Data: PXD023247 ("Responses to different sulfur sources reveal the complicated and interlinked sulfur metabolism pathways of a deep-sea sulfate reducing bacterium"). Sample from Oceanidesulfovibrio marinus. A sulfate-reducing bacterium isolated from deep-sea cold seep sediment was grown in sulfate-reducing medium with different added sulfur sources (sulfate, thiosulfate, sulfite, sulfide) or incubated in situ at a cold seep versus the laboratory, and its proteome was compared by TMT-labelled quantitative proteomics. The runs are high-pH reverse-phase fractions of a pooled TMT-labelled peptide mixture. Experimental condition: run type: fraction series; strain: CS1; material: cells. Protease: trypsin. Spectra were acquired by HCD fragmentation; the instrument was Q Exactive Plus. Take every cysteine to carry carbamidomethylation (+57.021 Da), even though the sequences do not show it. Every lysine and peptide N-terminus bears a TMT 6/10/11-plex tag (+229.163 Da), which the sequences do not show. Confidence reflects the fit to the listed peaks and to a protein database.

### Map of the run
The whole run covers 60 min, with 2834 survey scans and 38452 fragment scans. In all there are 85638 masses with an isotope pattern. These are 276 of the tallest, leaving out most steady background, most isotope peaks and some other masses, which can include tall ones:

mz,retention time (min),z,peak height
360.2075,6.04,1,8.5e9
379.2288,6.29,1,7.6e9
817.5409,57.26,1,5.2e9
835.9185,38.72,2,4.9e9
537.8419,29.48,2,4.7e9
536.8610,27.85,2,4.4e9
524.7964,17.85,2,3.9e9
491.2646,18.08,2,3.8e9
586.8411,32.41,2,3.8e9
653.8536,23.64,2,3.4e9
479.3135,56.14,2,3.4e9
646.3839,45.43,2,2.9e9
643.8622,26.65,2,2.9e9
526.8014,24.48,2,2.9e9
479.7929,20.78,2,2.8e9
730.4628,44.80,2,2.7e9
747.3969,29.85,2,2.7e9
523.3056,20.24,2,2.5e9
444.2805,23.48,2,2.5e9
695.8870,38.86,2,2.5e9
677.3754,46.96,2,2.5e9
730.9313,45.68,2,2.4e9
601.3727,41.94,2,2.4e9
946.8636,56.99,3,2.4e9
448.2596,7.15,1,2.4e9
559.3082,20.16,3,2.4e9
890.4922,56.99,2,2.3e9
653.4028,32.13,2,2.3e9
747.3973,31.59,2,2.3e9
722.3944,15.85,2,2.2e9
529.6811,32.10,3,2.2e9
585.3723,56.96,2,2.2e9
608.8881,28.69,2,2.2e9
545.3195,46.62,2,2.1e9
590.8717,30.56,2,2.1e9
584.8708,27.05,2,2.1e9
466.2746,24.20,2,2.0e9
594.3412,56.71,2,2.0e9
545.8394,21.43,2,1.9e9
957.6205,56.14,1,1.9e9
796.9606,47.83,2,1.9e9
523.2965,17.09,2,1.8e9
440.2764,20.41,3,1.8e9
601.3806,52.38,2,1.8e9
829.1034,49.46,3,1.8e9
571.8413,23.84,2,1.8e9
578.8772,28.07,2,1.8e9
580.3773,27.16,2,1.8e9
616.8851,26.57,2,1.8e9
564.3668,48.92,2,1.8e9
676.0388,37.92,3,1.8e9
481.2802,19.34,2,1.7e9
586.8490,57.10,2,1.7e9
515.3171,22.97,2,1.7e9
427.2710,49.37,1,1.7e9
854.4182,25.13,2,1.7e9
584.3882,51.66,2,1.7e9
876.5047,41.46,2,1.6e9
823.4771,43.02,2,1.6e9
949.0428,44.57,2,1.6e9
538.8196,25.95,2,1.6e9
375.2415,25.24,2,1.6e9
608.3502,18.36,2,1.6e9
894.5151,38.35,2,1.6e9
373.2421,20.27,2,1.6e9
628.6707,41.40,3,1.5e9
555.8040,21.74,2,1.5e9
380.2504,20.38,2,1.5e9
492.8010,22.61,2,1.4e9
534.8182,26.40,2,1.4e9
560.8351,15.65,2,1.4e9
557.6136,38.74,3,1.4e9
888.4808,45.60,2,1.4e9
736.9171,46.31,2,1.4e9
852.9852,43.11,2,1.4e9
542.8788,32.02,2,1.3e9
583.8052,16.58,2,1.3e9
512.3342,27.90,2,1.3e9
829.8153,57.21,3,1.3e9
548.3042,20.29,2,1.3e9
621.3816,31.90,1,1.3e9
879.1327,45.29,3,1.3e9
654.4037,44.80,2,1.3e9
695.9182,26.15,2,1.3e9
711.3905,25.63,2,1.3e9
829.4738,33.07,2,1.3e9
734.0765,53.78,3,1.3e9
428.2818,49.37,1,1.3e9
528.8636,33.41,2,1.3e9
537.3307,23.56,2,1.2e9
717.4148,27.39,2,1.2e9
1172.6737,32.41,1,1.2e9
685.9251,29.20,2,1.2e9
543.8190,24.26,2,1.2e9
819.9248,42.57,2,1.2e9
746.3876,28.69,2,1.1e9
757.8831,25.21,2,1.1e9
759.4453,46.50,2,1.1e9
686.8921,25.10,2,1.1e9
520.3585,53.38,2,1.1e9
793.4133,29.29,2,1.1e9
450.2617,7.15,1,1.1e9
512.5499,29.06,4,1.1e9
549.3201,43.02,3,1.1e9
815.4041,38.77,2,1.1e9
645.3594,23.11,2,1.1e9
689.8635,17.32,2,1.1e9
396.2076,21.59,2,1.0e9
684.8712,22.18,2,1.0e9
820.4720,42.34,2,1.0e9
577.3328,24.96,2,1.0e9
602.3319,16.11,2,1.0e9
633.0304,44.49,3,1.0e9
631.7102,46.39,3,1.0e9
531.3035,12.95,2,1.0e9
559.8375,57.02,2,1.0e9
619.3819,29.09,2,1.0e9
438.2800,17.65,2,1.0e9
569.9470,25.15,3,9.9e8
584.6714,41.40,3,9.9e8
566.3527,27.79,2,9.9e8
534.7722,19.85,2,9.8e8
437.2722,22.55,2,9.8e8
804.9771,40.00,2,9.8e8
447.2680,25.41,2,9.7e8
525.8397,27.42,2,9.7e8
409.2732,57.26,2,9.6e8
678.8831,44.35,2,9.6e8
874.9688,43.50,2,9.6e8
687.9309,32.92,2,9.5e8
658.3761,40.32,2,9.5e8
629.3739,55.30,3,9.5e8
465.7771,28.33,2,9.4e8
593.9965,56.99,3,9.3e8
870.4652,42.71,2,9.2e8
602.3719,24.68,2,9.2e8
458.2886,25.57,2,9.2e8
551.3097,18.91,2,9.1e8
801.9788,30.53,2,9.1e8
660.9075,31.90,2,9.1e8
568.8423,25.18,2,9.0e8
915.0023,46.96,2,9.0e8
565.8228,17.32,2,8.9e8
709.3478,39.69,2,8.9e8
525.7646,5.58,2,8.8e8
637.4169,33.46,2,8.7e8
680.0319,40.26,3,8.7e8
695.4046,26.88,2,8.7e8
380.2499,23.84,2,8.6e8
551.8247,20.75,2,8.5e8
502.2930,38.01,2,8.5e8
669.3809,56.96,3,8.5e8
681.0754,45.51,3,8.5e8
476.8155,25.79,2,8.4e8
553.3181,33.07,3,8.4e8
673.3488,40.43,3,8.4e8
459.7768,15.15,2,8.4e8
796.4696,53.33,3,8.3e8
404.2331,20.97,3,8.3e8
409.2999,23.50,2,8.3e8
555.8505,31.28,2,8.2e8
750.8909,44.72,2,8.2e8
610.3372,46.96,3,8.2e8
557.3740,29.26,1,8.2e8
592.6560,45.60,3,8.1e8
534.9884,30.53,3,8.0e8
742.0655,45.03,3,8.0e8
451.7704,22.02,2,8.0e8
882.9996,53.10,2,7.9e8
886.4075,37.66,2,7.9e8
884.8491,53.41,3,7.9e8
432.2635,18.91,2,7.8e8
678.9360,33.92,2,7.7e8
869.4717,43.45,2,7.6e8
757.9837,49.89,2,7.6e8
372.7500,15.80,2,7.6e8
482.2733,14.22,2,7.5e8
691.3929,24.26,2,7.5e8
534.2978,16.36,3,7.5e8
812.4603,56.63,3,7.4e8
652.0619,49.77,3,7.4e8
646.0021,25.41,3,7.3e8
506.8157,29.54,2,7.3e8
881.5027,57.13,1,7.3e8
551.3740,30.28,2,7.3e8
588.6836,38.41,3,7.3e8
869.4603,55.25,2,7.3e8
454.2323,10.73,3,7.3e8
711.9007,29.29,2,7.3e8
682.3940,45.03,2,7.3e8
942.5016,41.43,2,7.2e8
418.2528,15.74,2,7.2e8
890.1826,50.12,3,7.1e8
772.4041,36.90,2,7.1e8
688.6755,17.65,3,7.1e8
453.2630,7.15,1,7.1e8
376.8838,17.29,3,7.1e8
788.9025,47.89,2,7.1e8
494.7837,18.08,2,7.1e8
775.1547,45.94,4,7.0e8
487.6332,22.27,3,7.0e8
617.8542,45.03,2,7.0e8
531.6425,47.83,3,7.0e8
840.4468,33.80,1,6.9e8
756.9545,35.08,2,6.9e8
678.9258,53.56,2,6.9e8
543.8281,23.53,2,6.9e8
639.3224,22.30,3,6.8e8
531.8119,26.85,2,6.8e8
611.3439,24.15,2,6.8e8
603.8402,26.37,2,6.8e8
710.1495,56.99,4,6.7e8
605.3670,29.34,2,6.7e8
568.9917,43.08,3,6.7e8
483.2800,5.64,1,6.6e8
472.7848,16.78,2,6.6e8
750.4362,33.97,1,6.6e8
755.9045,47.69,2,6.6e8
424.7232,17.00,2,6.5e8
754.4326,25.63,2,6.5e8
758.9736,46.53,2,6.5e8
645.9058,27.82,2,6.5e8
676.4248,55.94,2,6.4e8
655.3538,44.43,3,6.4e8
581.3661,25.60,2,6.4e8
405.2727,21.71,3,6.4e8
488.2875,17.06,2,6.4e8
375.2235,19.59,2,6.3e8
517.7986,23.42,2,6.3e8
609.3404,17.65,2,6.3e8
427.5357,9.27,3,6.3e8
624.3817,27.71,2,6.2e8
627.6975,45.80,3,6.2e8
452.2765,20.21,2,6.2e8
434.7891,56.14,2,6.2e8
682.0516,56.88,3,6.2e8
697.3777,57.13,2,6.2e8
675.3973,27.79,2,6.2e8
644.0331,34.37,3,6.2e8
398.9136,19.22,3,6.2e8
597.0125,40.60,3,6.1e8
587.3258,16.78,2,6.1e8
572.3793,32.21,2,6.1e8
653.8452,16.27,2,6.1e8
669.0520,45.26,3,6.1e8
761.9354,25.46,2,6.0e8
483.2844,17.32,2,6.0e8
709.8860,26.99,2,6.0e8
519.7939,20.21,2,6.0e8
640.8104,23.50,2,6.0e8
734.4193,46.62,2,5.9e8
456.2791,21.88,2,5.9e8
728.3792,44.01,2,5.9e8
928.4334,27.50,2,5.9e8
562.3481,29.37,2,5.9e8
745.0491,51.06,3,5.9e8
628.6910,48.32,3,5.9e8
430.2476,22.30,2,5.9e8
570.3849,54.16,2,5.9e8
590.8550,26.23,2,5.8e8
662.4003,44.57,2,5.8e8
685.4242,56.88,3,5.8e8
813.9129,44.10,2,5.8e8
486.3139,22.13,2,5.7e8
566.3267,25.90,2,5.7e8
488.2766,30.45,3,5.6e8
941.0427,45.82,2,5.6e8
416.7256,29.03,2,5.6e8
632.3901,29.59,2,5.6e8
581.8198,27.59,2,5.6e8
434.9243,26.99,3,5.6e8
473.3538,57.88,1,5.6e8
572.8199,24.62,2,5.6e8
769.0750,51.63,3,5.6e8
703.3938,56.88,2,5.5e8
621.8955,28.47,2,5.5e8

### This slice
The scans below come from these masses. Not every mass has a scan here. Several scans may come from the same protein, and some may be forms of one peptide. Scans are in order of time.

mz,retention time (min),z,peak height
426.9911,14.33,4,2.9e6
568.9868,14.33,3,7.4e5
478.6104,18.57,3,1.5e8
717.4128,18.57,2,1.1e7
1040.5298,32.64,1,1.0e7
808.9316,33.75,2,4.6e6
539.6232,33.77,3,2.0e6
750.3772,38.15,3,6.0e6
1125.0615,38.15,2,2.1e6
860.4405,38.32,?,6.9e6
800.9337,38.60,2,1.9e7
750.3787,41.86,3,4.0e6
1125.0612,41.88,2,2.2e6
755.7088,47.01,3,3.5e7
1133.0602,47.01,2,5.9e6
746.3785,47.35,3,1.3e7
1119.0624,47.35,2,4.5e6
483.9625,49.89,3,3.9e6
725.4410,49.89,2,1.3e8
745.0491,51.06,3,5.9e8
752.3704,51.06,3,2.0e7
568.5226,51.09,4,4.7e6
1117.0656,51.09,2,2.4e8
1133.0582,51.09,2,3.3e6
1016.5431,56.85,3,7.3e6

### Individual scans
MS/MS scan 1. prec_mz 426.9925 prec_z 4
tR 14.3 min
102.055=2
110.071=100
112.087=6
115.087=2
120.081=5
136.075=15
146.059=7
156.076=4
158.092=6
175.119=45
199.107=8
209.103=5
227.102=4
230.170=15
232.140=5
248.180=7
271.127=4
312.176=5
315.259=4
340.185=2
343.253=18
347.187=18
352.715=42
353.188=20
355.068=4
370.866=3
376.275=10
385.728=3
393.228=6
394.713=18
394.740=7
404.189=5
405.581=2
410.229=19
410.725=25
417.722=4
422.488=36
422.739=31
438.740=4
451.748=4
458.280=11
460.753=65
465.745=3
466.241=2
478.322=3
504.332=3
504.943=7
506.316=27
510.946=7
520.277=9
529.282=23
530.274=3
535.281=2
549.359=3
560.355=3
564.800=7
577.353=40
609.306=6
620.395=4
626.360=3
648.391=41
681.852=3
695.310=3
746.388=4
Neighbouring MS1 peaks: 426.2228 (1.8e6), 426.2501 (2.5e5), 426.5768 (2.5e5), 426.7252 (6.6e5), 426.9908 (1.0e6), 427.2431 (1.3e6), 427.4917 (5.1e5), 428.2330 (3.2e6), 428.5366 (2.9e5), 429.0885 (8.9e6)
Ion assignments: 175.119 -> y1, 352.715 -> y4^2, 410.229 -> y5^2, 460.753 -> y6^2, 529.282 -> y7^2, 353.188 -> y7^3, 564.800 -> y8^2, 681.852 -> y10^2, 343.253 -> b1, 506.316 -> b2, 577.353 -> b3, 648.391 -> b4, 393.228 -> b5^2, 510.946 -> b10^3, 158.092 -> y1-NH3, 451.748 -> y6-H2O^2, 520.277 -> y7-H2O^2, 315.259 -> a1, 478.322 -> a2, 549.359 -> a3, 620.395 -> a4, 422.488 -> p-H2O^4, 209.103 -> int AH, 110.071 -> imm H, 112.087 -> imm R-NH3, 136.075 -> imm Y, 230.170 -> cleaved tag, 422.739 -> p-H2O^4+i
Best hit: LYAAHTDGKDR [99%]

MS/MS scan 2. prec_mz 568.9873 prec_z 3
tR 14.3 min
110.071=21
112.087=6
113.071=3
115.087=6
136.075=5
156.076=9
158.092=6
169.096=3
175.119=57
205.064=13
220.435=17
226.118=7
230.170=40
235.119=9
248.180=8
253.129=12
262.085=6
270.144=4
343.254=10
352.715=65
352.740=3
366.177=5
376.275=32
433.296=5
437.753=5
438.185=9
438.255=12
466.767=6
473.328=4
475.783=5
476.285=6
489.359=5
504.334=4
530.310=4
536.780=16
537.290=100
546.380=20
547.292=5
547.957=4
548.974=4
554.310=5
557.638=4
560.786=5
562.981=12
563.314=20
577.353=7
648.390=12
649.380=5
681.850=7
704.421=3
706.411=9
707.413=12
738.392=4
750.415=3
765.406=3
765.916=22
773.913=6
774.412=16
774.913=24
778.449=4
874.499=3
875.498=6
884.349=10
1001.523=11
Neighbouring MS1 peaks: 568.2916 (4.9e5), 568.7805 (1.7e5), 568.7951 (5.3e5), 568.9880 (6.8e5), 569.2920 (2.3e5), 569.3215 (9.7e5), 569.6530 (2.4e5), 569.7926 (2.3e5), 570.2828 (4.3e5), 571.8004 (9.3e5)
The same neutral mass as scan 1, in a different charge state and at about the same time. The peaks in common include scan 1's b1, b3, b4, y1, y4^2 and y10^2.
Ion assignments: 175.119 -> y1, 704.421 -> y4, 352.715 -> y4^2, 681.850 -> y10^2, 343.254 -> b1, 577.353 -> b3, 648.390 -> b4, 1001.523 -> b7, 765.916 -> b10^2, 158.092 -> y1-NH3, 562.981 -> p-H2O^3, 563.314 -> p-NH3^3, 530.310 -> int DGK, 110.071 -> imm H, 112.087 -> imm R-NH3, 136.075 -> imm Y, 230.170 -> cleaved tag
Best hit: LYAAHTDGKDR [99%]

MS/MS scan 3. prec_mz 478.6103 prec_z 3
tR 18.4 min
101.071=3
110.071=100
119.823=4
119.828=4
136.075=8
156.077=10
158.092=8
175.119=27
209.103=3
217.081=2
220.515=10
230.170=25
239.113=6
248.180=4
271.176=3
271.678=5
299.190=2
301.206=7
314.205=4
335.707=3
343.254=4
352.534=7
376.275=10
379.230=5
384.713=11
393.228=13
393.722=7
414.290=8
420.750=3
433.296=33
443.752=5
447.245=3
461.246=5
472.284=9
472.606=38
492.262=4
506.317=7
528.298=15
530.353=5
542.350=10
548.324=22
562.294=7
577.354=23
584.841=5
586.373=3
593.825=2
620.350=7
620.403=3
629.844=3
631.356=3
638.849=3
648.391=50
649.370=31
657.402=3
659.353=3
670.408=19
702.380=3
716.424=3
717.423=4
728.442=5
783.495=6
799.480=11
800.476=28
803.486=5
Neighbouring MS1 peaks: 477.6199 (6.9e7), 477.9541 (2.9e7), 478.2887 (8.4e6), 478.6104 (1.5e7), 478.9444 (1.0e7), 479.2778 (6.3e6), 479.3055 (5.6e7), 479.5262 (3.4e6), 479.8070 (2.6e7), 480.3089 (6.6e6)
Against scan 2, this peptide measures about 271.13 Da lighter. The peaks in common include that scan's b1, b3 and b4. Moved by the same mass: that scan's y4 to 433.296 (y2 here).
Ion assignments: 376.275 -> y1, 433.296 -> y2, 548.324 -> y3, 649.370 -> y4, 393.722 -> y5^2, 343.254 -> b1, 506.317 -> b2, 577.354 -> b3, 648.391 -> b4, 393.228 -> b5^2, 443.752 -> b6^2, 631.356 -> y4-H2O, 384.713 -> y5-H2O^2, 492.262 -> b7-H2O^2, 472.606 -> p-H2O^3, 209.103 -> int AH, 217.081 -> int TD, 239.113 -> int HT, 110.071 -> imm H, 136.075 -> imm Y, 230.170 -> cleaved tag
Best hit: LYAAHTDGK [99%]

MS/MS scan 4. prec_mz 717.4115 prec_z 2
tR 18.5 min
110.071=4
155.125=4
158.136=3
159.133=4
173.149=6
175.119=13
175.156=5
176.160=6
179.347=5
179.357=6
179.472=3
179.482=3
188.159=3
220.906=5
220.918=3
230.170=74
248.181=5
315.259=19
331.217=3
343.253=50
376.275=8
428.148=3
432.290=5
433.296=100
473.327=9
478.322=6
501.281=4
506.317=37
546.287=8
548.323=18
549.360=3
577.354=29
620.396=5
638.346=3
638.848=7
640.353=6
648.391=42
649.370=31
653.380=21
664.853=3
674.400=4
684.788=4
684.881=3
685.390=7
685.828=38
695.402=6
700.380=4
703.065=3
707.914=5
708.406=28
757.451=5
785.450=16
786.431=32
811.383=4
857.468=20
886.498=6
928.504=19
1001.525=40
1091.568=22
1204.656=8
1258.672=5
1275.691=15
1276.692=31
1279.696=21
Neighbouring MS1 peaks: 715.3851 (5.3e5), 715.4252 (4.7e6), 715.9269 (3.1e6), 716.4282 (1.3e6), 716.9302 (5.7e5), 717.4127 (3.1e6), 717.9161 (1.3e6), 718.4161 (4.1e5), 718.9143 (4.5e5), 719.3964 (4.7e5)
The same neutral mass as scan 3, in a different charge state and at about the same time. Recurring here: that scan's b1, b2, b3, b4, y1, y2, y3 and y4.
Ion assignments: 376.275 -> y1, 433.296 -> y2, 548.323 -> y3, 649.370 -> y4, 786.431 -> y5, 857.468 -> y6, 928.504 -> y7, 1091.568 -> y8, 546.287 -> y8^2, 343.253 -> b1, 506.317 -> b2, 577.354 -> b3, 648.391 -> b4, 785.450 -> b5, 886.498 -> b6, 1001.525 -> b7, 315.259 -> a1, 478.322 -> a2, 549.360 -> a3, 620.396 -> a4, 757.451 -> a5, 708.406 -> p-H2O^2, 110.071 -> imm H, 230.170 -> cleaved tag
Best hit: LYAAHTDGK [99%]

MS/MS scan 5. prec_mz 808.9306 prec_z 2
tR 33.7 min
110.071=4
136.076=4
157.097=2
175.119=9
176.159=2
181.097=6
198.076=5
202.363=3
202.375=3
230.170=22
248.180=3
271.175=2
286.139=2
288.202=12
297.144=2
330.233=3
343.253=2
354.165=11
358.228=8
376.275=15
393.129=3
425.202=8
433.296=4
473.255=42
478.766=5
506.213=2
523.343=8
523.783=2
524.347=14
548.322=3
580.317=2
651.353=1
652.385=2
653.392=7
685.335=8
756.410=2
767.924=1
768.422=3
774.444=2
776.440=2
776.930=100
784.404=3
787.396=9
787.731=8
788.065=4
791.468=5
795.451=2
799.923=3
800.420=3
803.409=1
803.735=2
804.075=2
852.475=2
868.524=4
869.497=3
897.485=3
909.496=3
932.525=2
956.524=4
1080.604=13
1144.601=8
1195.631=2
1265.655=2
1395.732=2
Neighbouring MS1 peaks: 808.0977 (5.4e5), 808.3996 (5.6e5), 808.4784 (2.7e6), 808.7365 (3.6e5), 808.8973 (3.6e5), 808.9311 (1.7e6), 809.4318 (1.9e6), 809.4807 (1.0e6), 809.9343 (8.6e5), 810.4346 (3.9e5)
Ion assignments: 175.119 -> y1, 288.202 -> y2, 932.525 -> y8, 1144.601 -> y10, 358.228 -> b1, 473.255 -> b2, 685.335 -> b4, 784.404 -> b5, 897.485 -> b6, 271.175 -> y2-NH3, 868.524 -> y8-CH4SO, 1080.604 -> y10-CH4SO, 1195.631 -> y11-CH4SO, 1265.655 -> b10-CH4SO, 330.233 -> a1, 756.410 -> a5, 869.497 -> a6, 776.930 -> p-CH4SO^2, 799.923 -> p-H2O^2, 800.420 -> p-NH3^2, 286.139 -> int VGE, 230.170 -> cleaved tag
Best hit: QDPDVIM[Oxidation]VGEIR [55%]; alternatively QDPDVLM[Oxidation]VGEIR [45%]
The sequence fits with Ile and with Leu.

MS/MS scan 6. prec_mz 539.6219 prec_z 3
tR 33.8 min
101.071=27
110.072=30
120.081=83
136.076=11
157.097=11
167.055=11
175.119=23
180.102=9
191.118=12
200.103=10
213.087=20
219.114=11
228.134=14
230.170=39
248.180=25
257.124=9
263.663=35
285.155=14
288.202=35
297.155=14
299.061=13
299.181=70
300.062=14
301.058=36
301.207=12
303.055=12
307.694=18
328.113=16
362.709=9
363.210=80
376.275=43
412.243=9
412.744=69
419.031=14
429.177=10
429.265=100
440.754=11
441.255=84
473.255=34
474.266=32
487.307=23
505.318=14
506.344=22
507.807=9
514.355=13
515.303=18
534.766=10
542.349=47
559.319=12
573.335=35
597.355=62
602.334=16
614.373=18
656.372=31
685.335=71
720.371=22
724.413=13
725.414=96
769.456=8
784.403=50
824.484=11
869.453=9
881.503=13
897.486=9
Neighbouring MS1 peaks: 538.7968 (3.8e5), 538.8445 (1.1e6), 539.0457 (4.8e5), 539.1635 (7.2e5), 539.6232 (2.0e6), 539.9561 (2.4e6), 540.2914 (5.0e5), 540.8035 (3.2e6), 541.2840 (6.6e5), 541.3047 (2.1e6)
Ion assignments: 175.119 -> y1, 288.202 -> y2, 474.266 -> y4, 573.335 -> y5, 720.371 -> y6, 473.255 -> b2, 685.335 -> b4, 784.403 -> b5, 897.486 -> b6, 656.372 -> y6-CH4SO, 769.456 -> y7-CH4SO, 101.071 -> imm Q, 230.170 -> cleaved tag
Best hit: QDPDVIM[Oxidation]VGEIR [55%]; alternatively QDPDVLM[Oxidation]VGEIR [45%]
The sequence fits with Ile and with Leu.

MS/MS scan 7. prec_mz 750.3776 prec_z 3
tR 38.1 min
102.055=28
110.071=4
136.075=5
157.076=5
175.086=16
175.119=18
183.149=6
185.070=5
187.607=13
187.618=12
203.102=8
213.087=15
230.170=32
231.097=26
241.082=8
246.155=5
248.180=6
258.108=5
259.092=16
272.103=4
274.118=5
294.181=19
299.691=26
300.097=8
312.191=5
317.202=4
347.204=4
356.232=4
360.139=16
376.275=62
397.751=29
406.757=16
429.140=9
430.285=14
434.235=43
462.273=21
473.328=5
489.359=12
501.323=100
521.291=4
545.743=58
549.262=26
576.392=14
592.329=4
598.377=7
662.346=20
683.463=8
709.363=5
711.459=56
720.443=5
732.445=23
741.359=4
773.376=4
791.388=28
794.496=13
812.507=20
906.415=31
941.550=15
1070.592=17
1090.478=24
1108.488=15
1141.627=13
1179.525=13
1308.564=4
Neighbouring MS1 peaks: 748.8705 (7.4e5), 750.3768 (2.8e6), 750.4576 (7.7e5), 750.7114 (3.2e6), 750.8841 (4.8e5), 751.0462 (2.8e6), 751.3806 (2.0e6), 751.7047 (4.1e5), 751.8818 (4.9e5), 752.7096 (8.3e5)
Ion assignments: 175.119 -> y1, 246.155 -> y2, 347.204 -> y3, 434.235 -> y4, 549.262 -> y5, 662.346 -> y6, 791.388 -> y7, 906.415 -> y8, 1108.488 -> y9, 1179.525 -> y10, 1308.564 -> y11, 317.202 -> b1, 430.285 -> b2, 501.323 -> b3, 598.377 -> b4, 711.459 -> b5, 812.507 -> b6, 941.550 -> b7, 1070.592 -> b8, 1141.627 -> b9, 773.376 -> y7-H2O, 1090.478 -> y9-H2O, 545.743 -> y9-H2O^2, 794.496 -> b6-H2O, 473.328 -> a3, 683.463 -> a5, 203.102 -> int TE-CO, 213.087 -> int TE-H2O, 231.097 -> int TE, 241.082 -> int EE-H2O, 259.092 -> int EE, 274.118 -> int AW[Oxidation], 294.181 -> int PIT-H2O, 312.191 -> int PIT, 360.139 -> int TEE, 102.055 -> imm E, 230.170 -> cleaved tag
Best hit: SLAPITEEAW[Oxidation]DEIDSTAR [90%]

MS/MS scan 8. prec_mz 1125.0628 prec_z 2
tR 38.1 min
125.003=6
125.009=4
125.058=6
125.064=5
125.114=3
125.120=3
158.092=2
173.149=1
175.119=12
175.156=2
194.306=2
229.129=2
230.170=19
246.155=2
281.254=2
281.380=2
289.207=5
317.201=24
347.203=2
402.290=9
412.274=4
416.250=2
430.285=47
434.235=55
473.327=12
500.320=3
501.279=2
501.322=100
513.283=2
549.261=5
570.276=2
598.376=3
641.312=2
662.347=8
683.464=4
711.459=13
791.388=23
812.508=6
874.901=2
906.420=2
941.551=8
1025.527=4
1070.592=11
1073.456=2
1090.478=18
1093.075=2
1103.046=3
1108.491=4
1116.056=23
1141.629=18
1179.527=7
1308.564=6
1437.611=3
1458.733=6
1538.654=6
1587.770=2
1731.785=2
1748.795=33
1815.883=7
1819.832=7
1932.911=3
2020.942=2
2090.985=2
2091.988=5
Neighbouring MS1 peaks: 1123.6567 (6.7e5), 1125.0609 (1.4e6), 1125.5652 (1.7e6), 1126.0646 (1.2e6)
The same neutral mass as scan 7, in a different charge state and at about the same time. Recurring here: that scan's y4, y5, y6, y7, y8, y9, y10 and y11.
Ion assignments: 175.119 -> y1, 246.155 -> y2, 347.203 -> y3, 434.235 -> y4, 549.261 -> y5, 662.347 -> y6, 791.388 -> y7, 906.420 -> y8, 1108.491 -> y9, 1179.527 -> y10, 1308.564 -> y11, 1437.611 -> y12, 1538.654 -> y13, 1748.795 -> y15, 874.901 -> y15^2, 1819.832 -> y16, 1932.911 -> y17, 317.201 -> b1, 430.285 -> b2, 501.322 -> b3, 598.376 -> b4, 711.459 -> b5, 812.508 -> b6, 941.551 -> b7, 1070.592 -> b8, 1141.629 -> b9, 1458.733 -> b11, 1587.770 -> b12, 1815.883 -> b14, 158.092 -> y1-NH3, 229.129 -> y2-NH3, 1090.478 -> y9-H2O, 412.274 -> b2-H2O, 289.207 -> a1, 402.290 -> a2, 473.327 -> a3, 683.464 -> a5, 1116.056 -> p-H2O^2, 570.276 -> int PITEE, 641.312 -> int PITEEA, 230.170 -> cleaved tag
Best hit: SLAPITEEAW[Oxidation]DEIDSTAR [90%]

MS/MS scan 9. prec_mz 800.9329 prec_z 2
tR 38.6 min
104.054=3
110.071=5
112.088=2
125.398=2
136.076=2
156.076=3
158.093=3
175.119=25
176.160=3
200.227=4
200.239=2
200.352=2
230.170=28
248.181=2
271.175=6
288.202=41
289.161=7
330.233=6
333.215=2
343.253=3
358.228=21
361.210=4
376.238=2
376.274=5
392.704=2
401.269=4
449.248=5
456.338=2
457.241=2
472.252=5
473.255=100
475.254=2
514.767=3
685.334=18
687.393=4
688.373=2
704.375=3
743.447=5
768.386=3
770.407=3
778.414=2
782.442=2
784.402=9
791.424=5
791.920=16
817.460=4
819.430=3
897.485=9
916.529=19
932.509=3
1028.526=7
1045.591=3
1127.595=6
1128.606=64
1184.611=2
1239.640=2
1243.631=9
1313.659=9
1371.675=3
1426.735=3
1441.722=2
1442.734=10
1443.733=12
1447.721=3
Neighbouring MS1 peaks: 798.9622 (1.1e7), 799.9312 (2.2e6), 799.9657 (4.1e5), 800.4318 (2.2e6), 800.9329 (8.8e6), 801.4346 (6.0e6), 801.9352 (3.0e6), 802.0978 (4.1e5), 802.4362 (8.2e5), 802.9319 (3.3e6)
Ion assignments: 175.119 -> y1, 288.202 -> y2, 704.375 -> y6, 817.460 -> y7, 916.529 -> y8, 1128.606 -> y10, 1243.631 -> y11, 358.228 -> b1, 473.255 -> b2, 685.334 -> b4, 784.402 -> b5, 897.485 -> b6, 1028.526 -> b7, 1127.595 -> b8, 1184.611 -> b9, 1313.659 -> b10, 1426.735 -> b11, 158.093 -> y1-NH3, 271.175 -> y2-NH3, 457.241 -> y4-NH3, 330.233 -> a1, 791.920 -> p-H2O^2, 104.054 -> imm M, 112.088 -> imm R-NH3, 230.170 -> cleaved tag
Best hit: QDPDVIMVGEIR [55%]; alternatively QDPDVLMVGEIR [45%]
The sequence fits with Ile and with Leu.

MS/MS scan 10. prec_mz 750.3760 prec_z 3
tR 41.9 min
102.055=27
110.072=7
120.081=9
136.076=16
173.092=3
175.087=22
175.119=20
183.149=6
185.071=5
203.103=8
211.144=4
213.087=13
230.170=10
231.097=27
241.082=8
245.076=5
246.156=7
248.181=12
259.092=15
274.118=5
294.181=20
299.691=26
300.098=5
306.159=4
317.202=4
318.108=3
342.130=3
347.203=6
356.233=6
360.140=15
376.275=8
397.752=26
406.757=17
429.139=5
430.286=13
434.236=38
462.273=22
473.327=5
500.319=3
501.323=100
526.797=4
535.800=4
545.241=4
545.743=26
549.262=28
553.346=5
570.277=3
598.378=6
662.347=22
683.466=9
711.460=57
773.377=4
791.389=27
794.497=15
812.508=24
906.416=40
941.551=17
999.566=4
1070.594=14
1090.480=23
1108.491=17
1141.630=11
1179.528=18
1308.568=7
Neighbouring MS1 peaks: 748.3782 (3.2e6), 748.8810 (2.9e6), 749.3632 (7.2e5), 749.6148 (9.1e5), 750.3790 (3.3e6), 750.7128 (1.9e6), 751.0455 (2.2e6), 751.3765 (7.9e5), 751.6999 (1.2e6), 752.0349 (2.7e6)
The same precursor as scan 7, but 4 min later. Shared peaks include scan 7's y4, y5, y6, y7, y8, y9, y10 and y11.
Ion assignments: 175.119 -> y1, 246.156 -> y2, 347.203 -> y3, 434.236 -> y4, 549.262 -> y5, 662.347 -> y6, 791.389 -> y7, 906.416 -> y8, 1108.491 -> y9, 1179.528 -> y10, 1308.568 -> y11, 317.202 -> b1, 430.286 -> b2, 501.323 -> b3, 598.378 -> b4, 711.460 -> b5, 812.508 -> b6, 941.551 -> b7, 1070.594 -> b8, 1141.630 -> b9, 773.377 -> y7-H2O, 1090.480 -> y9-H2O, 545.743 -> y9-H2O^2, 794.497 -> b6-H2O, 473.327 -> a3, 683.466 -> a5, 173.092 -> int TA, 183.149 -> int PI-CO, 203.103 -> int TE-CO, 211.144 -> int PI, 213.087 -> int TE-H2O, 231.097 -> int TE, 241.082 -> int EE-H2O, 245.076 -> int DE, 259.092 -> int EE, 274.118 -> int AW[Oxidation], 318.108 -> int W[Oxidation]D, 342.130 -> int TEE-H2O, 360.140 -> int TEE, 570.277 -> int PITEE, 102.055 -> imm E, 230.170 -> cleaved tag
Best hit: SLAPITEEAW[Oxidation]DEIDSTAR [90%]

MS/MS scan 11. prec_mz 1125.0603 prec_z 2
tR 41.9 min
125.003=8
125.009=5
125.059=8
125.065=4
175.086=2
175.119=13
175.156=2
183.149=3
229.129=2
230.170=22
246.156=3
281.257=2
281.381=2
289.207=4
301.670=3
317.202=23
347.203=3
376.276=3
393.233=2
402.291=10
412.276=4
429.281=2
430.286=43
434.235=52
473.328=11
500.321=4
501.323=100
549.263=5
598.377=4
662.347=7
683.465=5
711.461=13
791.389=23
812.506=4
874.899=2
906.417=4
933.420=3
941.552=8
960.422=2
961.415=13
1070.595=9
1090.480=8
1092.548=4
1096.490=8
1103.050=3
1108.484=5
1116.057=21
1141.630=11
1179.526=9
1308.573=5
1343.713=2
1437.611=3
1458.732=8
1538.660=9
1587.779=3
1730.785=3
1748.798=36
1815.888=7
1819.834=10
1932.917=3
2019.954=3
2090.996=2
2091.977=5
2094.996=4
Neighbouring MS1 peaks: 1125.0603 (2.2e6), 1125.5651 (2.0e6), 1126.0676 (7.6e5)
Same neutral mass as scan 10, in a different charge state and at about the same time. The peaks in common include that scan's y4, y5, y6, y7, y8, y9, y10 and y11.
Ion assignments: 175.119 -> y1, 246.156 -> y2, 347.203 -> y3, 434.235 -> y4, 549.263 -> y5, 662.347 -> y6, 791.389 -> y7, 906.417 -> y8, 1108.484 -> y9, 1179.526 -> y10, 1308.573 -> y11, 1437.611 -> y12, 1538.660 -> y13, 1748.798 -> y15, 874.899 -> y15^2, 1819.834 -> y16, 1932.917 -> y17, 317.202 -> b1, 430.286 -> b2, 501.323 -> b3, 598.377 -> b4, 711.461 -> b5, 812.506 -> b6, 941.552 -> b7, 1070.595 -> b8, 1141.630 -> b9, 1343.713 -> b10, 1458.732 -> b11, 1587.779 -> b12, 1815.888 -> b14, 229.129 -> y2-NH3, 1090.480 -> y9-H2O, 1730.785 -> y15-H2O, 412.276 -> b2-H2O, 289.207 -> a1, 402.291 -> a2, 473.328 -> a3, 683.465 -> a5, 1116.057 -> p-H2O^2, 230.170 -> cleaved tag
Best hit: SLAPITEEAW[Oxidation]DEIDSTAR [90%]

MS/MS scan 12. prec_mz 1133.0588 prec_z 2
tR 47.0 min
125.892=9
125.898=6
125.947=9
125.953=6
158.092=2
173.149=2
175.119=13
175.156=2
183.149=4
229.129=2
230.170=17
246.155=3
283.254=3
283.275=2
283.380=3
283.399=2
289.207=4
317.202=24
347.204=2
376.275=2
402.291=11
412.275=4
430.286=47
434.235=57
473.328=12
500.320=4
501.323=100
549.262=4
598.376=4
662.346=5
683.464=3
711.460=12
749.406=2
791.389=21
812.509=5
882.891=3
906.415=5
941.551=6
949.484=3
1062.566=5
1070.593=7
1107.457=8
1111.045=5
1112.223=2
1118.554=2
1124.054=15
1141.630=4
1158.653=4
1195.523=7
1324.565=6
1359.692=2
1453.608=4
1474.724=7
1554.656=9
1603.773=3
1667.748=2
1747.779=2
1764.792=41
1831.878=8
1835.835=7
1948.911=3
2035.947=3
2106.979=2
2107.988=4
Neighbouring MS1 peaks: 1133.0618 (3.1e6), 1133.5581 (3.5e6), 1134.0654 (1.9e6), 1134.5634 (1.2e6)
Against scan 8, the neutral mass is about 15.99 Da heavier. Shared peaks include that scan's y1, y2, y3, y4, y5, y6, y7 and y8. Moved by the same mass: scan 8's b11 to 1474.724, b12 to 1603.773, b14 to 1831.878, y10 to 1195.523, y11 to 1324.565.
Ion assignments: 175.119 -> y1, 246.155 -> y2, 347.204 -> y3, 434.235 -> y4, 549.262 -> y5, 662.346 -> y6, 791.389 -> y7, 906.415 -> y8, 1195.523 -> y10, 1324.565 -> y11, 1453.608 -> y12, 1554.656 -> y13, 1667.748 -> y14, 1764.792 -> y15, 882.891 -> y15^2, 1835.835 -> y16, 1948.911 -> y17, 317.202 -> b1, 430.286 -> b2, 501.323 -> b3, 598.376 -> b4, 711.460 -> b5, 812.509 -> b6, 941.551 -> b7, 1070.593 -> b8, 1141.630 -> b9, 1359.692 -> b10, 1474.724 -> b11, 1603.773 -> b12, 1831.878 -> b14, 158.092 -> y1-NH3, 229.129 -> y2-NH3, 1107.457 -> y9-NH3, 1747.779 -> y15-NH3, 412.275 -> b2-H2O, 289.207 -> a1, 402.291 -> a2, 473.328 -> a3, 683.464 -> a5, 1124.054 -> p-H2O^2, 230.170 -> cleaved tag
Best hit: SLAPITEEAW[Dioxidation]DEIDSTAR [90%]

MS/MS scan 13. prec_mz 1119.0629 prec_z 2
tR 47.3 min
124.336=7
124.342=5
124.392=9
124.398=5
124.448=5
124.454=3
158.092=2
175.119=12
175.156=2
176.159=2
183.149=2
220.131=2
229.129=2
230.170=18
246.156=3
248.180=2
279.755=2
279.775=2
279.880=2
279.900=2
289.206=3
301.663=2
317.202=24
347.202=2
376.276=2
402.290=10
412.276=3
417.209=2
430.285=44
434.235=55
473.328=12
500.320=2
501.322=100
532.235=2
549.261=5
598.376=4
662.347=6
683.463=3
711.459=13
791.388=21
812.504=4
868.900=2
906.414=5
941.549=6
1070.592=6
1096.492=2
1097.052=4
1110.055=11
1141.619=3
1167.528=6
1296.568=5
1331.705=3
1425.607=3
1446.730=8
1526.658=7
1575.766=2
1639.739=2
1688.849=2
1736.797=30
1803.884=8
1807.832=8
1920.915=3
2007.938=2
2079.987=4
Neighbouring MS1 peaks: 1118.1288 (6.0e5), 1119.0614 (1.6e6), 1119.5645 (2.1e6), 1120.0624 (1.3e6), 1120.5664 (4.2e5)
Relative to scan 11, the neutral mass is about 11.99 Da lighter. Shared peaks include scan 11's y1, y2, y3, y4, y5, y6, y7 and y8. Moved by the same mass: scan 11's b10 to 1331.705, b11 to 1446.730, b12 to 1575.766, b14 to 1803.884, y9 to 1096.492.
Ion assignments: 175.119 -> y1, 246.156 -> y2, 347.202 -> y3, 434.235 -> y4, 549.261 -> y5, 662.347 -> y6, 791.388 -> y7, 906.414 -> y8, 1096.492 -> y9, 1167.528 -> y10, 1296.568 -> y11, 1425.607 -> y12, 1526.658 -> y13, 1639.739 -> y14, 1736.797 -> y15, 868.900 -> y15^2, 1807.832 -> y16, 1920.915 -> y17, 317.202 -> b1, 430.285 -> b2, 501.322 -> b3, 598.376 -> b4, 711.459 -> b5, 812.504 -> b6, 941.549 -> b7, 1070.592 -> b8, 1141.619 -> b9, 1331.705 -> b10, 1446.730 -> b11, 1575.766 -> b12, 1688.849 -> b13, 1803.884 -> b14, 158.092 -> y1-NH3, 229.129 -> y2-NH3, 417.209 -> y4-NH3, 532.235 -> y5-NH3, 412.276 -> b2-H2O, 289.206 -> a1, 402.290 -> a2, 473.328 -> a3, 683.463 -> a5, 1110.055 -> p-H2O^2, 230.170 -> cleaved tag
Best hit: SLAPITEEAW[Trp->Kynurenin]DEIDSTAR [90%]

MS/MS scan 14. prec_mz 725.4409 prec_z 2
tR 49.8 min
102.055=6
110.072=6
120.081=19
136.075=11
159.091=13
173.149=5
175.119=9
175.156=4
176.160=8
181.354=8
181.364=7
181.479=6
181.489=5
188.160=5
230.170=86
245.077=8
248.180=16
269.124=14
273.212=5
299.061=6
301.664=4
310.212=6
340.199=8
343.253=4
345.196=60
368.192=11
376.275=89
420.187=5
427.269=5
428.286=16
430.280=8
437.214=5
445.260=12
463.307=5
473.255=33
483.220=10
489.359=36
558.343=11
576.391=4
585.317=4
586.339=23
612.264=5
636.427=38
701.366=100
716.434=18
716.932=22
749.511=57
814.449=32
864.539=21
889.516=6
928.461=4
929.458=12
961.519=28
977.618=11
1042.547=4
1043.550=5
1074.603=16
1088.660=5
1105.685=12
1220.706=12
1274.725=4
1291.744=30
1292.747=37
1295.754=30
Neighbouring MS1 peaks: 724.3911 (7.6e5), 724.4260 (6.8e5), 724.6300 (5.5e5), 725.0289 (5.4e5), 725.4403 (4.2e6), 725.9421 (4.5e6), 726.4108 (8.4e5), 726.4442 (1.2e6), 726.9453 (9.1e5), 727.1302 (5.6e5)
Ion assignments: 376.275 -> y1, 489.359 -> y2, 636.427 -> y3, 749.511 -> y4, 864.539 -> y5, 977.618 -> y6, 1105.685 -> y7, 345.196 -> b1, 473.255 -> b2, 586.339 -> b3, 701.366 -> b4, 814.449 -> b5, 961.519 -> b6, 1074.603 -> b7, 1088.660 -> y7-NH3, 445.260 -> a2, 558.343 -> a3, 716.434 -> p-H2O^2, 716.932 -> p-NH3^2, 120.081 -> imm F, 230.170 -> cleaved tag
Best hit: DQLDIFLK [99%]

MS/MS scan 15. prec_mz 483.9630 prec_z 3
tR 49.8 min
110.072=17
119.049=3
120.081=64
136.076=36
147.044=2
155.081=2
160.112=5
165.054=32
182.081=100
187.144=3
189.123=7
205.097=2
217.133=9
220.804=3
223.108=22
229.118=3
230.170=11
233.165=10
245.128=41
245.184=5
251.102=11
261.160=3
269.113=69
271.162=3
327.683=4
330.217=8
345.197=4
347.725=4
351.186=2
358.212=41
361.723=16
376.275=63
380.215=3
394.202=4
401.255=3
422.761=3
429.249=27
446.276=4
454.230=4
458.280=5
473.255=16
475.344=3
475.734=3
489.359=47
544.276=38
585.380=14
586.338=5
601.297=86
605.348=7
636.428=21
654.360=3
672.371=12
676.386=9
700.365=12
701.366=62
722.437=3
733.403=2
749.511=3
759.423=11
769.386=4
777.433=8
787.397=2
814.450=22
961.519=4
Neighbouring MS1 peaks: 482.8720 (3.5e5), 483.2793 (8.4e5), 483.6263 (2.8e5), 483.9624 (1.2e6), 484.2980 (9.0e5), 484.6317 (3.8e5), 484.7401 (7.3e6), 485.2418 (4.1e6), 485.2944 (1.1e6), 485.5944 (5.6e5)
The same neutral mass as scan 14, at another charge and at about the same time. Recurring here: scan 14's b3, b4, b5, b6, y1, y2, y3 and y4.
Ion assignments: 376.275 -> y1, 489.359 -> y2, 245.184 -> y2^2, 636.428 -> y3, 749.511 -> y4, 345.197 -> b1, 473.255 -> b2, 586.338 -> b3, 701.366 -> b4, 814.450 -> b5, 961.519 -> b6, 120.081 -> imm F, 230.170 -> cleaved tag
Best hit: DQLDIFLK [99%]

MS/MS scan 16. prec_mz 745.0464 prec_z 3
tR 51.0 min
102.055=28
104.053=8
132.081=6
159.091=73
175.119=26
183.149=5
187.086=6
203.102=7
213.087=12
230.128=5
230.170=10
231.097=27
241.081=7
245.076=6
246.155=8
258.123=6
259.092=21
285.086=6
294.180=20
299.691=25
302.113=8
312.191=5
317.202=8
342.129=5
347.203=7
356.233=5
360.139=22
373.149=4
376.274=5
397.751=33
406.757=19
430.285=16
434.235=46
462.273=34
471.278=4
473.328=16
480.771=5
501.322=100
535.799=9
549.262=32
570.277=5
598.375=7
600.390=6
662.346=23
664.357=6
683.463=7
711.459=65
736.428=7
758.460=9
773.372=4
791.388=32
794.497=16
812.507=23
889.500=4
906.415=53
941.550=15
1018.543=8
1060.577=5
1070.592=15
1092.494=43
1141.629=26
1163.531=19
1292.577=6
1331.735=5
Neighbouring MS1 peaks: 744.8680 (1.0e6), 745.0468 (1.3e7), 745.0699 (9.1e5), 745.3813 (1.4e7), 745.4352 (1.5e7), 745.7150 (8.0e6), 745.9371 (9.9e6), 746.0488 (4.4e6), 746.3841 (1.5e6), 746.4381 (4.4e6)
Compared with scan 13, the neutral mass is about 3.99 Da lighter. Shared peaks include scan 13's y1, y2, y3, y4, y5, y6, y7 and y8. Moved by the same mass: that scan's y9 to 1092.494, y10 to 1163.531, y11 to 1292.577.
Ion assignments: 175.119 -> y1, 246.155 -> y2, 347.203 -> y3, 434.235 -> y4, 549.262 -> y5, 662.346 -> y6, 791.388 -> y7, 906.415 -> y8, 1092.494 -> y9, 1163.531 -> y10, 1292.577 -> y11, 317.202 -> b1, 430.285 -> b2, 501.322 -> b3, 598.375 -> b4, 711.459 -> b5, 812.507 -> b6, 941.550 -> b7, 1070.592 -> b8, 1141.629 -> b9, 773.372 -> y7-H2O, 794.497 -> b6-H2O, 473.328 -> a3, 683.463 -> a5, 203.102 -> int TE-CO, 213.087 -> int TE-H2O, 230.128 -> int AW-CO, 231.097 -> int TE, 241.081 -> int EE-H2O, 245.076 -> int DE, 258.123 -> int AW, 259.092 -> int EE, 294.180 -> int PIT-H2O, 302.113 -> int WD, 312.191 -> int PIT, 342.129 -> int TEE-H2O, 360.139 -> int TEE, 373.149 -> int AWD, 570.277 -> int PITEE, 102.055 -> imm E, 159.091 -> imm W, 230.170 -> cleaved tag
Best hit: SLAPITEEAWDEIDSTAR [99%]

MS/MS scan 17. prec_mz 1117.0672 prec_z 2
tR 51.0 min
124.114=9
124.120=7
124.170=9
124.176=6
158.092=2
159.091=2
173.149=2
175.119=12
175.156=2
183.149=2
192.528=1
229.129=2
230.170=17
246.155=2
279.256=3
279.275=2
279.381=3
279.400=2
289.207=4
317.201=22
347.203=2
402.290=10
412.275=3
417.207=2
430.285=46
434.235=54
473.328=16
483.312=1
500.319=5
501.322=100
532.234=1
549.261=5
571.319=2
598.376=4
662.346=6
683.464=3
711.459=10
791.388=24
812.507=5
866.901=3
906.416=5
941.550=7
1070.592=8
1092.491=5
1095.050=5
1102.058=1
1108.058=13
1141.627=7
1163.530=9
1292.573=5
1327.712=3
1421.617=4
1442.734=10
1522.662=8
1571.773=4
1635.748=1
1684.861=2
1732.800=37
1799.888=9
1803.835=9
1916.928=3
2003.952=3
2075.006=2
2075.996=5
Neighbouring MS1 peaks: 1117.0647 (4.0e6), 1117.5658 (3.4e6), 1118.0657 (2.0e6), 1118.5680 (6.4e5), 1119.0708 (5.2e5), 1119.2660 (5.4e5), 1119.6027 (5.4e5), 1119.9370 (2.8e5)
The same neutral mass as scan 16, in a different charge state and at about the same time. Recurring here: that scan's y4, y5, y6, y7, y8, y9, y10 and y11.
Ion assignments: 175.119 -> y1, 246.155 -> y2, 347.203 -> y3, 434.235 -> y4, 549.261 -> y5, 662.346 -> y6, 791.388 -> y7, 906.416 -> y8, 1092.491 -> y9, 1163.530 -> y10, 1292.573 -> y11, 1421.617 -> y12, 1522.662 -> y13, 1635.748 -> y14, 1732.800 -> y15, 866.901 -> y15^2, 1803.835 -> y16, 1916.928 -> y17, 317.201 -> b1, 430.285 -> b2, 501.322 -> b3, 598.376 -> b4, 711.459 -> b5, 812.507 -> b6, 941.550 -> b7, 1070.592 -> b8, 1141.627 -> b9, 1327.712 -> b10, 1442.734 -> b11, 1571.773 -> b12, 1684.861 -> b13, 1799.888 -> b14, 158.092 -> y1-NH3, 229.129 -> y2-NH3, 417.207 -> y4-NH3, 532.234 -> y5-NH3, 412.275 -> b2-H2O, 483.312 -> b3-H2O, 289.207 -> a1, 402.290 -> a2, 473.328 -> a3, 683.464 -> a5, 1108.058 -> p-H2O^2, 159.091 -> imm W, 230.170 -> cleaved tag
Best hit: SLAPITEEAWDEIDSTAR [99%]

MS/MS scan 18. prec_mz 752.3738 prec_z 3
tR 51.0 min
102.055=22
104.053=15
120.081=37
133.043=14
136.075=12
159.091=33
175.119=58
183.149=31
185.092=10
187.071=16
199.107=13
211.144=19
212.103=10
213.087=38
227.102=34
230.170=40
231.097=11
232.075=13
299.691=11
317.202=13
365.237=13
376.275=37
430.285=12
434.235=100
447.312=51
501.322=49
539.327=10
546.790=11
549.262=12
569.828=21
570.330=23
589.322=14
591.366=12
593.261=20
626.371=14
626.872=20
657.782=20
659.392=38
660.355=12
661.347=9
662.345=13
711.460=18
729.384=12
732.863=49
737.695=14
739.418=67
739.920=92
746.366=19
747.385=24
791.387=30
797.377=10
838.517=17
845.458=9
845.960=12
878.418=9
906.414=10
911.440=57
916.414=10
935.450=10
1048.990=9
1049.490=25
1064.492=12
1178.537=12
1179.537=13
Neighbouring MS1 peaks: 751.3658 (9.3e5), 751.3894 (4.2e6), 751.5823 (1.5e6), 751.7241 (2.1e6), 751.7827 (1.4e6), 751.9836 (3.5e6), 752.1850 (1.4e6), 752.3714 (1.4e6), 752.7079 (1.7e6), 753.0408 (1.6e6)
Against scan 17, the neutral mass is about 21.98 Da heavier. Recurring here: scan 17's b3, b5, y1, y4, y5, y6, y7 and y8.
Ion assignments: 175.119 -> y1, 434.235 -> y4, 549.262 -> y5, 662.345 -> y6, 791.387 -> y7, 906.414 -> y8, 657.782 -> y11^2, 317.202 -> b1, 430.285 -> b2, 501.322 -> b3, 711.460 -> b5, 746.366 -> p-H2O^3, 102.055 -> imm E, 159.091 -> imm W, 230.170 -> cleaved tag
Best hit: SLAPITEEAWDEIDSTAR plus a sodium ion in place of a proton (+21.982 Da), site not determined [90%]

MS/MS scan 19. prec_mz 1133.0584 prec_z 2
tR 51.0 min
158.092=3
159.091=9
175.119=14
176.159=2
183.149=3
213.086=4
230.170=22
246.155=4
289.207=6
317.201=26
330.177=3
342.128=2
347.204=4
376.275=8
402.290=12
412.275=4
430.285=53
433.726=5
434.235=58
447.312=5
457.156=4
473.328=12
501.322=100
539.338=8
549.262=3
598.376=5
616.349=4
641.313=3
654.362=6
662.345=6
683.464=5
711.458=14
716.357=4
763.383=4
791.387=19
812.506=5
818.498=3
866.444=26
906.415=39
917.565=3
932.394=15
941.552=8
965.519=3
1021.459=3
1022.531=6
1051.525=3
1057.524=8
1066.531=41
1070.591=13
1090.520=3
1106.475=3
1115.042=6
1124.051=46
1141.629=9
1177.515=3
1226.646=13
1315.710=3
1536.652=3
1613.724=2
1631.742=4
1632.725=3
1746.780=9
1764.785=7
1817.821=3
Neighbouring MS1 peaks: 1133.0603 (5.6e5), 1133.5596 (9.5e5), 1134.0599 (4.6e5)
The same precursor as scan 12, but 4 min later. Shared peaks include that scan's y2, y3, y4, y5, y6, y7, y8 and y15.
Ion assignments: 175.119 -> y1, 246.155 -> y2, 347.204 -> y3, 434.235 -> y4, 549.262 -> y5, 662.345 -> y6, 791.387 -> y7, 906.415 -> y8, 1764.785 -> y15, 317.201 -> b1, 430.285 -> b2, 501.322 -> b3, 598.376 -> b4, 711.458 -> b5, 812.506 -> b6, 941.552 -> b7, 1070.591 -> b8, 1141.629 -> b9, 158.092 -> y1-NH3, 330.177 -> y3-NH3, 1106.475 -> y9-H2O, 1177.515 -> y10-H2O, 1536.652 -> y13-H2O, 1746.780 -> y15-H2O, 1817.821 -> y16-H2O, 412.275 -> b2-H2O, 289.207 -> a1, 402.290 -> a2, 473.328 -> a3, 683.464 -> a5, 1124.051 -> p-H2O^2, 641.313 -> int PITEEA, 159.091 -> imm W, 230.170 -> cleaved tag
Best hit: SLAPITEEAW[Dioxidation]DEIDSTAR [90%]

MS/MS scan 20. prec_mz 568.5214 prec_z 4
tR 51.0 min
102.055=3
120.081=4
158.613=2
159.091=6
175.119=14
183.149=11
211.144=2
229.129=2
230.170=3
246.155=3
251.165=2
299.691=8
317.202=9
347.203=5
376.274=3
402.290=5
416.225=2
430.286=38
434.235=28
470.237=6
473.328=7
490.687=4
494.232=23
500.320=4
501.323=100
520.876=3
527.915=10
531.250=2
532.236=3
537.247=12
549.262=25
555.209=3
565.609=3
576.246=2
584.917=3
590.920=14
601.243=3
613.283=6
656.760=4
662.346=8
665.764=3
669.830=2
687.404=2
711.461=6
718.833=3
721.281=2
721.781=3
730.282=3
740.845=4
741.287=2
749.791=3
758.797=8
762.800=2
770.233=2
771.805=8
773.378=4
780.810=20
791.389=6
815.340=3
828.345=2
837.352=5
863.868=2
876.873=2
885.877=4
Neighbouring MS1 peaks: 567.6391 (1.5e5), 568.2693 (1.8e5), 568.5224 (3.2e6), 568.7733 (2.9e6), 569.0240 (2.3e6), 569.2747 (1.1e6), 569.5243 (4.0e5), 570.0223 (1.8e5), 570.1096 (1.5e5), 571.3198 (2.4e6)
Relative to scan 17, this peptide measures about 37.94 Da heavier. Shared peaks include scan 17's b5, y1, y2, y3, y4, y5, y6 and y7. Moved by the same mass, divided by the ion's charge: scan 17's y15^2 to 885.877.
Ion assignments: 175.119 -> y1, 246.155 -> y2, 347.203 -> y3, 434.235 -> y4, 549.262 -> y5, 662.346 -> y6, 791.389 -> y7, 665.764 -> y11^2, 730.282 -> y12^2, 780.810 -> y13^2, 837.352 -> y14^2, 885.877 -> y15^2, 317.202 -> b1, 430.286 -> b2, 501.323 -> b3, 711.461 -> b5, 229.129 -> y2-NH3, 416.225 -> y4-H2O, 531.250 -> y5-H2O, 532.236 -> y5-NH3, 773.378 -> y7-H2O, 656.760 -> y11-H2O^2, 721.281 -> y12-H2O^2, 771.805 -> y13-H2O^2, 828.345 -> y14-H2O^2, 876.873 -> y15-H2O^2, 402.290 -> a2, 473.328 -> a3, 183.149 -> int PI-CO, 211.144 -> int PI, 102.055 -> imm E, 159.091 -> imm W, 230.170 -> cleaved tag, 721.781 -> y12-H2O^2+i
Best hit: SLAPITEEAWDEIDSTAR + a calcium ion in place of two protons (+37.947 Da) (site open) [90%]

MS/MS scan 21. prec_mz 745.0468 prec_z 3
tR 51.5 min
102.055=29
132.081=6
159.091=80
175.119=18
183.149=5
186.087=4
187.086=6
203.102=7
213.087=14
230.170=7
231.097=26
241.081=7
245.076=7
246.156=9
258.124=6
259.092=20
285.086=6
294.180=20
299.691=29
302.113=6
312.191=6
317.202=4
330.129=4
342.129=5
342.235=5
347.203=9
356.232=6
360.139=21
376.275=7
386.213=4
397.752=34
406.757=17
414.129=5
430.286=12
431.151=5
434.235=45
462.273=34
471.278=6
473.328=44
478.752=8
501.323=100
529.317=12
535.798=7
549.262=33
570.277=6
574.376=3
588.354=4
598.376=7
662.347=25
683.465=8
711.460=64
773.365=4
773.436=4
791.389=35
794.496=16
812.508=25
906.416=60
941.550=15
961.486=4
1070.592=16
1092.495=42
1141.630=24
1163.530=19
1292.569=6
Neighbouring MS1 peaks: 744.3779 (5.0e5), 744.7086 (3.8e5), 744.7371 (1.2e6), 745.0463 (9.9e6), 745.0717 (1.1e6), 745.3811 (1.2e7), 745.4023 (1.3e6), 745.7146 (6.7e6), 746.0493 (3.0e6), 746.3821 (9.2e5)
Same precursor as scan 16. Shared peaks include scan 16's y4, y5, y6, y7, y8, y9, y10 and y11.
Ion assignments: 175.119 -> y1, 246.156 -> y2, 347.203 -> y3, 434.235 -> y4, 549.262 -> y5, 662.347 -> y6, 791.389 -> y7, 906.416 -> y8, 1092.495 -> y9, 1163.530 -> y10, 1292.569 -> y11, 317.202 -> b1, 430.286 -> b2, 501.323 -> b3, 598.376 -> b4, 711.460 -> b5, 812.508 -> b6, 941.550 -> b7, 1070.592 -> b8, 1141.630 -> b9, 794.496 -> b6-H2O, 473.328 -> a3, 683.465 -> a5, 203.102 -> int TE-CO, 213.087 -> int TE-H2O, 231.097 -> int TE, 241.081 -> int EE-H2O, 245.076 -> int DE, 258.124 -> int AW, 259.092 -> int EE, 294.180 -> int PIT-H2O, 302.113 -> int WD, 312.191 -> int PIT, 330.129 -> int EEA, 342.129 -> int TEE-H2O, 360.139 -> int TEE, 570.277 -> int PITEE, 102.055 -> imm E, 159.091 -> imm W, 230.170 -> cleaved tag
Best hit: SLAPITEEAWDEIDSTAR [99%]

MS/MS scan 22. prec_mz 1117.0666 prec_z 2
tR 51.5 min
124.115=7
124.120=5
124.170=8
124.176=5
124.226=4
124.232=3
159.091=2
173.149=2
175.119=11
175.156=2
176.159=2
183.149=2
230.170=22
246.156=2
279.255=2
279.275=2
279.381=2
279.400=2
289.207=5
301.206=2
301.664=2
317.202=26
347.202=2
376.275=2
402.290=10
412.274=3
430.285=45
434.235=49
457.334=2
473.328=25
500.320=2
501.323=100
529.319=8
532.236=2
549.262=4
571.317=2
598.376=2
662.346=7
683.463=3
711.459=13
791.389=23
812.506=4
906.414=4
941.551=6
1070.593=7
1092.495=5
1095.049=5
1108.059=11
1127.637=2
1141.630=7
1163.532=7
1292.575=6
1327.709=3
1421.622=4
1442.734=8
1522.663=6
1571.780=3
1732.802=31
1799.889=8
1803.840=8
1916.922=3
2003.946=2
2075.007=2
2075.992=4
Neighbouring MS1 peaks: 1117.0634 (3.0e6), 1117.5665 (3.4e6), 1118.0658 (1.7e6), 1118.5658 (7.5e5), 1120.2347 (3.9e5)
Same neutral mass as scan 21, at another charge and at about the same time. The peaks in common include that scan's y4, y5, y6, y7, y8, y9, y10 and y11.
Ion assignments: 175.119 -> y1, 246.156 -> y2, 347.202 -> y3, 434.235 -> y4, 549.262 -> y5, 662.346 -> y6, 791.389 -> y7, 906.414 -> y8, 1092.495 -> y9, 1163.532 -> y10, 1292.575 -> y11, 1421.622 -> y12, 1522.663 -> y13, 1732.802 -> y15, 1803.840 -> y16, 1916.922 -> y17, 317.202 -> b1, 430.285 -> b2, 501.323 -> b3, 598.376 -> b4, 711.459 -> b5, 812.506 -> b6, 941.551 -> b7, 1070.593 -> b8, 1141.630 -> b9, 1327.709 -> b10, 1442.734 -> b11, 1571.780 -> b12, 1799.889 -> b14, 532.236 -> y5-NH3, 412.274 -> b2-H2O, 289.207 -> a1, 402.290 -> a2, 473.328 -> a3, 683.463 -> a5, 1108.059 -> p-H2O^2, 159.091 -> imm W, 230.170 -> cleaved tag
Best hit: SLAPITEEAWDEIDSTAR [99%]

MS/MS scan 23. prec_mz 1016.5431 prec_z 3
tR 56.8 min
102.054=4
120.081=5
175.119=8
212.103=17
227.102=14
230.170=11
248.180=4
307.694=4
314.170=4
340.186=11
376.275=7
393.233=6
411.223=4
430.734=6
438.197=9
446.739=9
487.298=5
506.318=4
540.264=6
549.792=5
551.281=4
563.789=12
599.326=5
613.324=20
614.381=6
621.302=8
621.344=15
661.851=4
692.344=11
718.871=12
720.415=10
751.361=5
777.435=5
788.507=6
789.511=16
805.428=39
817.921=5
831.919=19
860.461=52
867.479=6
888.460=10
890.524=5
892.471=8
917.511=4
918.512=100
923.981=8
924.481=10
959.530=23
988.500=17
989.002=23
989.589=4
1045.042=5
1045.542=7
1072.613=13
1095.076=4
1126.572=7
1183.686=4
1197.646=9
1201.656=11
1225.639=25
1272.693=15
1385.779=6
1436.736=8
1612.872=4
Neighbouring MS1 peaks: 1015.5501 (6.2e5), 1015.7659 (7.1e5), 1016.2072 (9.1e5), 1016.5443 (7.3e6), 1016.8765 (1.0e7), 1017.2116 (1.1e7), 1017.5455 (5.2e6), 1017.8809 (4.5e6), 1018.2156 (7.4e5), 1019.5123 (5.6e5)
Ion assignments: 175.119 -> y1, 487.298 -> y4, 860.461 -> y7, 430.734 -> y7^2, 959.530 -> y8, 1072.613 -> y9, 1201.656 -> y10, 1272.693 -> y11, 1385.779 -> y12, 614.381 -> b3, 307.694 -> b3^2, 892.471 -> b5, 446.739 -> b5^2, 1126.572 -> b7, 563.789 -> b7^2, 1225.639 -> b8, 613.324 -> b8^2, 661.851 -> b9^2, 1436.736 -> b10, 718.871 -> b10^2, 831.919 -> b12^2, 888.460 -> b13^2, 923.981 -> b14^2, 988.500 -> b15^2, 1045.042 -> b16^2, 1197.646 -> a8, 212.103 -> int PN, 227.102 -> int PE, 314.170 -> int ELA, 340.186 -> int PEL, 411.223 -> int PELA, 438.197 -> int PNPE, 540.264 -> int PELAE, 551.281 -> int PNPEL, 102.054 -> imm E, 120.081 -> imm F, 230.170 -> cleaved tag, 924.481 -> b14^2+i, 989.002 -> b15^2+i, 1045.542 -> b16^2+i
Best hit: RLDYDSFVPNPELAEIVPFEIAQR [99%]

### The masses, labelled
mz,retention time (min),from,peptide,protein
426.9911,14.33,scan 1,LYAAHTDGKDR,Hemerythrin (A0A6P1ZJ82)
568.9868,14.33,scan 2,LYAAHTDGKDR,Hemerythrin (A0A6P1ZJ82)
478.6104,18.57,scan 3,LYAAHTDGK,Hemerythrin (A0A6P1ZJ82)
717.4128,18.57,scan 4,LYAAHTDGK,Hemerythrin (A0A6P1ZJ82)
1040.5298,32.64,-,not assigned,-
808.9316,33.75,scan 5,QDPDVIM[Oxidation]VGEIR (I or L uncertain),General secretion pathway protein GspE (A0ABX6NL46)
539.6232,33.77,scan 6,QDPDVIM[Oxidation]VGEIR (I or L uncertain),General secretion pathway protein GspE (A0ABX6NL46)
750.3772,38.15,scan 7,SLAPITEEAW[Oxidation]DEIDSTAR,Bacteriocin (A0A6P1ZMJ8)
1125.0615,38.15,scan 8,SLAPITEEAW[Oxidation]DEIDSTAR,Bacteriocin (A0A6P1ZMJ8)
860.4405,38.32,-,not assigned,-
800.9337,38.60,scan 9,QDPDVIMVGEIR (I or L uncertain),General secretion pathway protein GspE (A0ABX6NL46)
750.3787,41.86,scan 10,SLAPITEEAW[Oxidation]DEIDSTAR,Bacteriocin (A0A6P1ZMJ8)
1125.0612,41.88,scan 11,SLAPITEEAW[Oxidation]DEIDSTAR,Bacteriocin (A0A6P1ZMJ8)
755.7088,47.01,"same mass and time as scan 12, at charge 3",SLAPITEEAW[Dioxidation]DEIDSTAR,Bacteriocin (A0A6P1ZMJ8)
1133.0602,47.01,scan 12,SLAPITEEAW[Dioxidation]DEIDSTAR,Bacteriocin (A0A6P1ZMJ8)
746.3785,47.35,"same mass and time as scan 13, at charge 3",SLAPITEEAW[Trp->Kynurenin]DEIDSTAR,Bacteriocin (A0A6P1ZMJ8)
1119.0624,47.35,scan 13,SLAPITEEAW[Trp->Kynurenin]DEIDSTAR,Bacteriocin (A0A6P1ZMJ8)
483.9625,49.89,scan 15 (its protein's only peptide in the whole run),DQLDIFLK,Chromosome partitioning protein ParB (A0A6P1ZJU7) (rests on one peptide)
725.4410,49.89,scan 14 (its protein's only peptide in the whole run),DQLDIFLK,Chromosome partitioning protein ParB (A0A6P1ZJU7) (rests on one peptide)
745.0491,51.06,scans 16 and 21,SLAPITEEAWDEIDSTAR,Bacteriocin (A0A6P1ZMJ8)
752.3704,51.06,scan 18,SLAPITEEAWDEIDSTAR + a sodium ion in place of a proton (+21.982 Da) (site open),Bacteriocin (A0A6P1ZMJ8)
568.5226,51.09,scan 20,SLAPITEEAWDEIDSTAR with a calcium ion in place of two protons (+37.947 Da); the site is not settled,Bacteriocin (A0A6P1ZMJ8)
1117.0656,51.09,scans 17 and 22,SLAPITEEAWDEIDSTAR,Bacteriocin (A0A6P1ZMJ8)
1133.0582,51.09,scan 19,SLAPITEEAW[Dioxidation]DEIDSTAR,Bacteriocin (A0A6P1ZMJ8)
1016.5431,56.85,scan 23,RLDYDSFVPNPELAEIVPFEIAQR,General secretion pathway protein GspE (A0ABX6NL46)

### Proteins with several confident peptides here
- Scans 1, 2, 3 and 4: 2 peptides of Hemerythrin (DQK91_08710, A0A6P1ZJ82). These scans cover residues 31-41 of its 136 residues.
- Scans 5, 6, 9 and 23: 2 peptides of General secretion pathway protein GspE (E8L03_18290, A0ABX6NL46). These scans cover residues 66-89 and 389-400 of its 567 residues.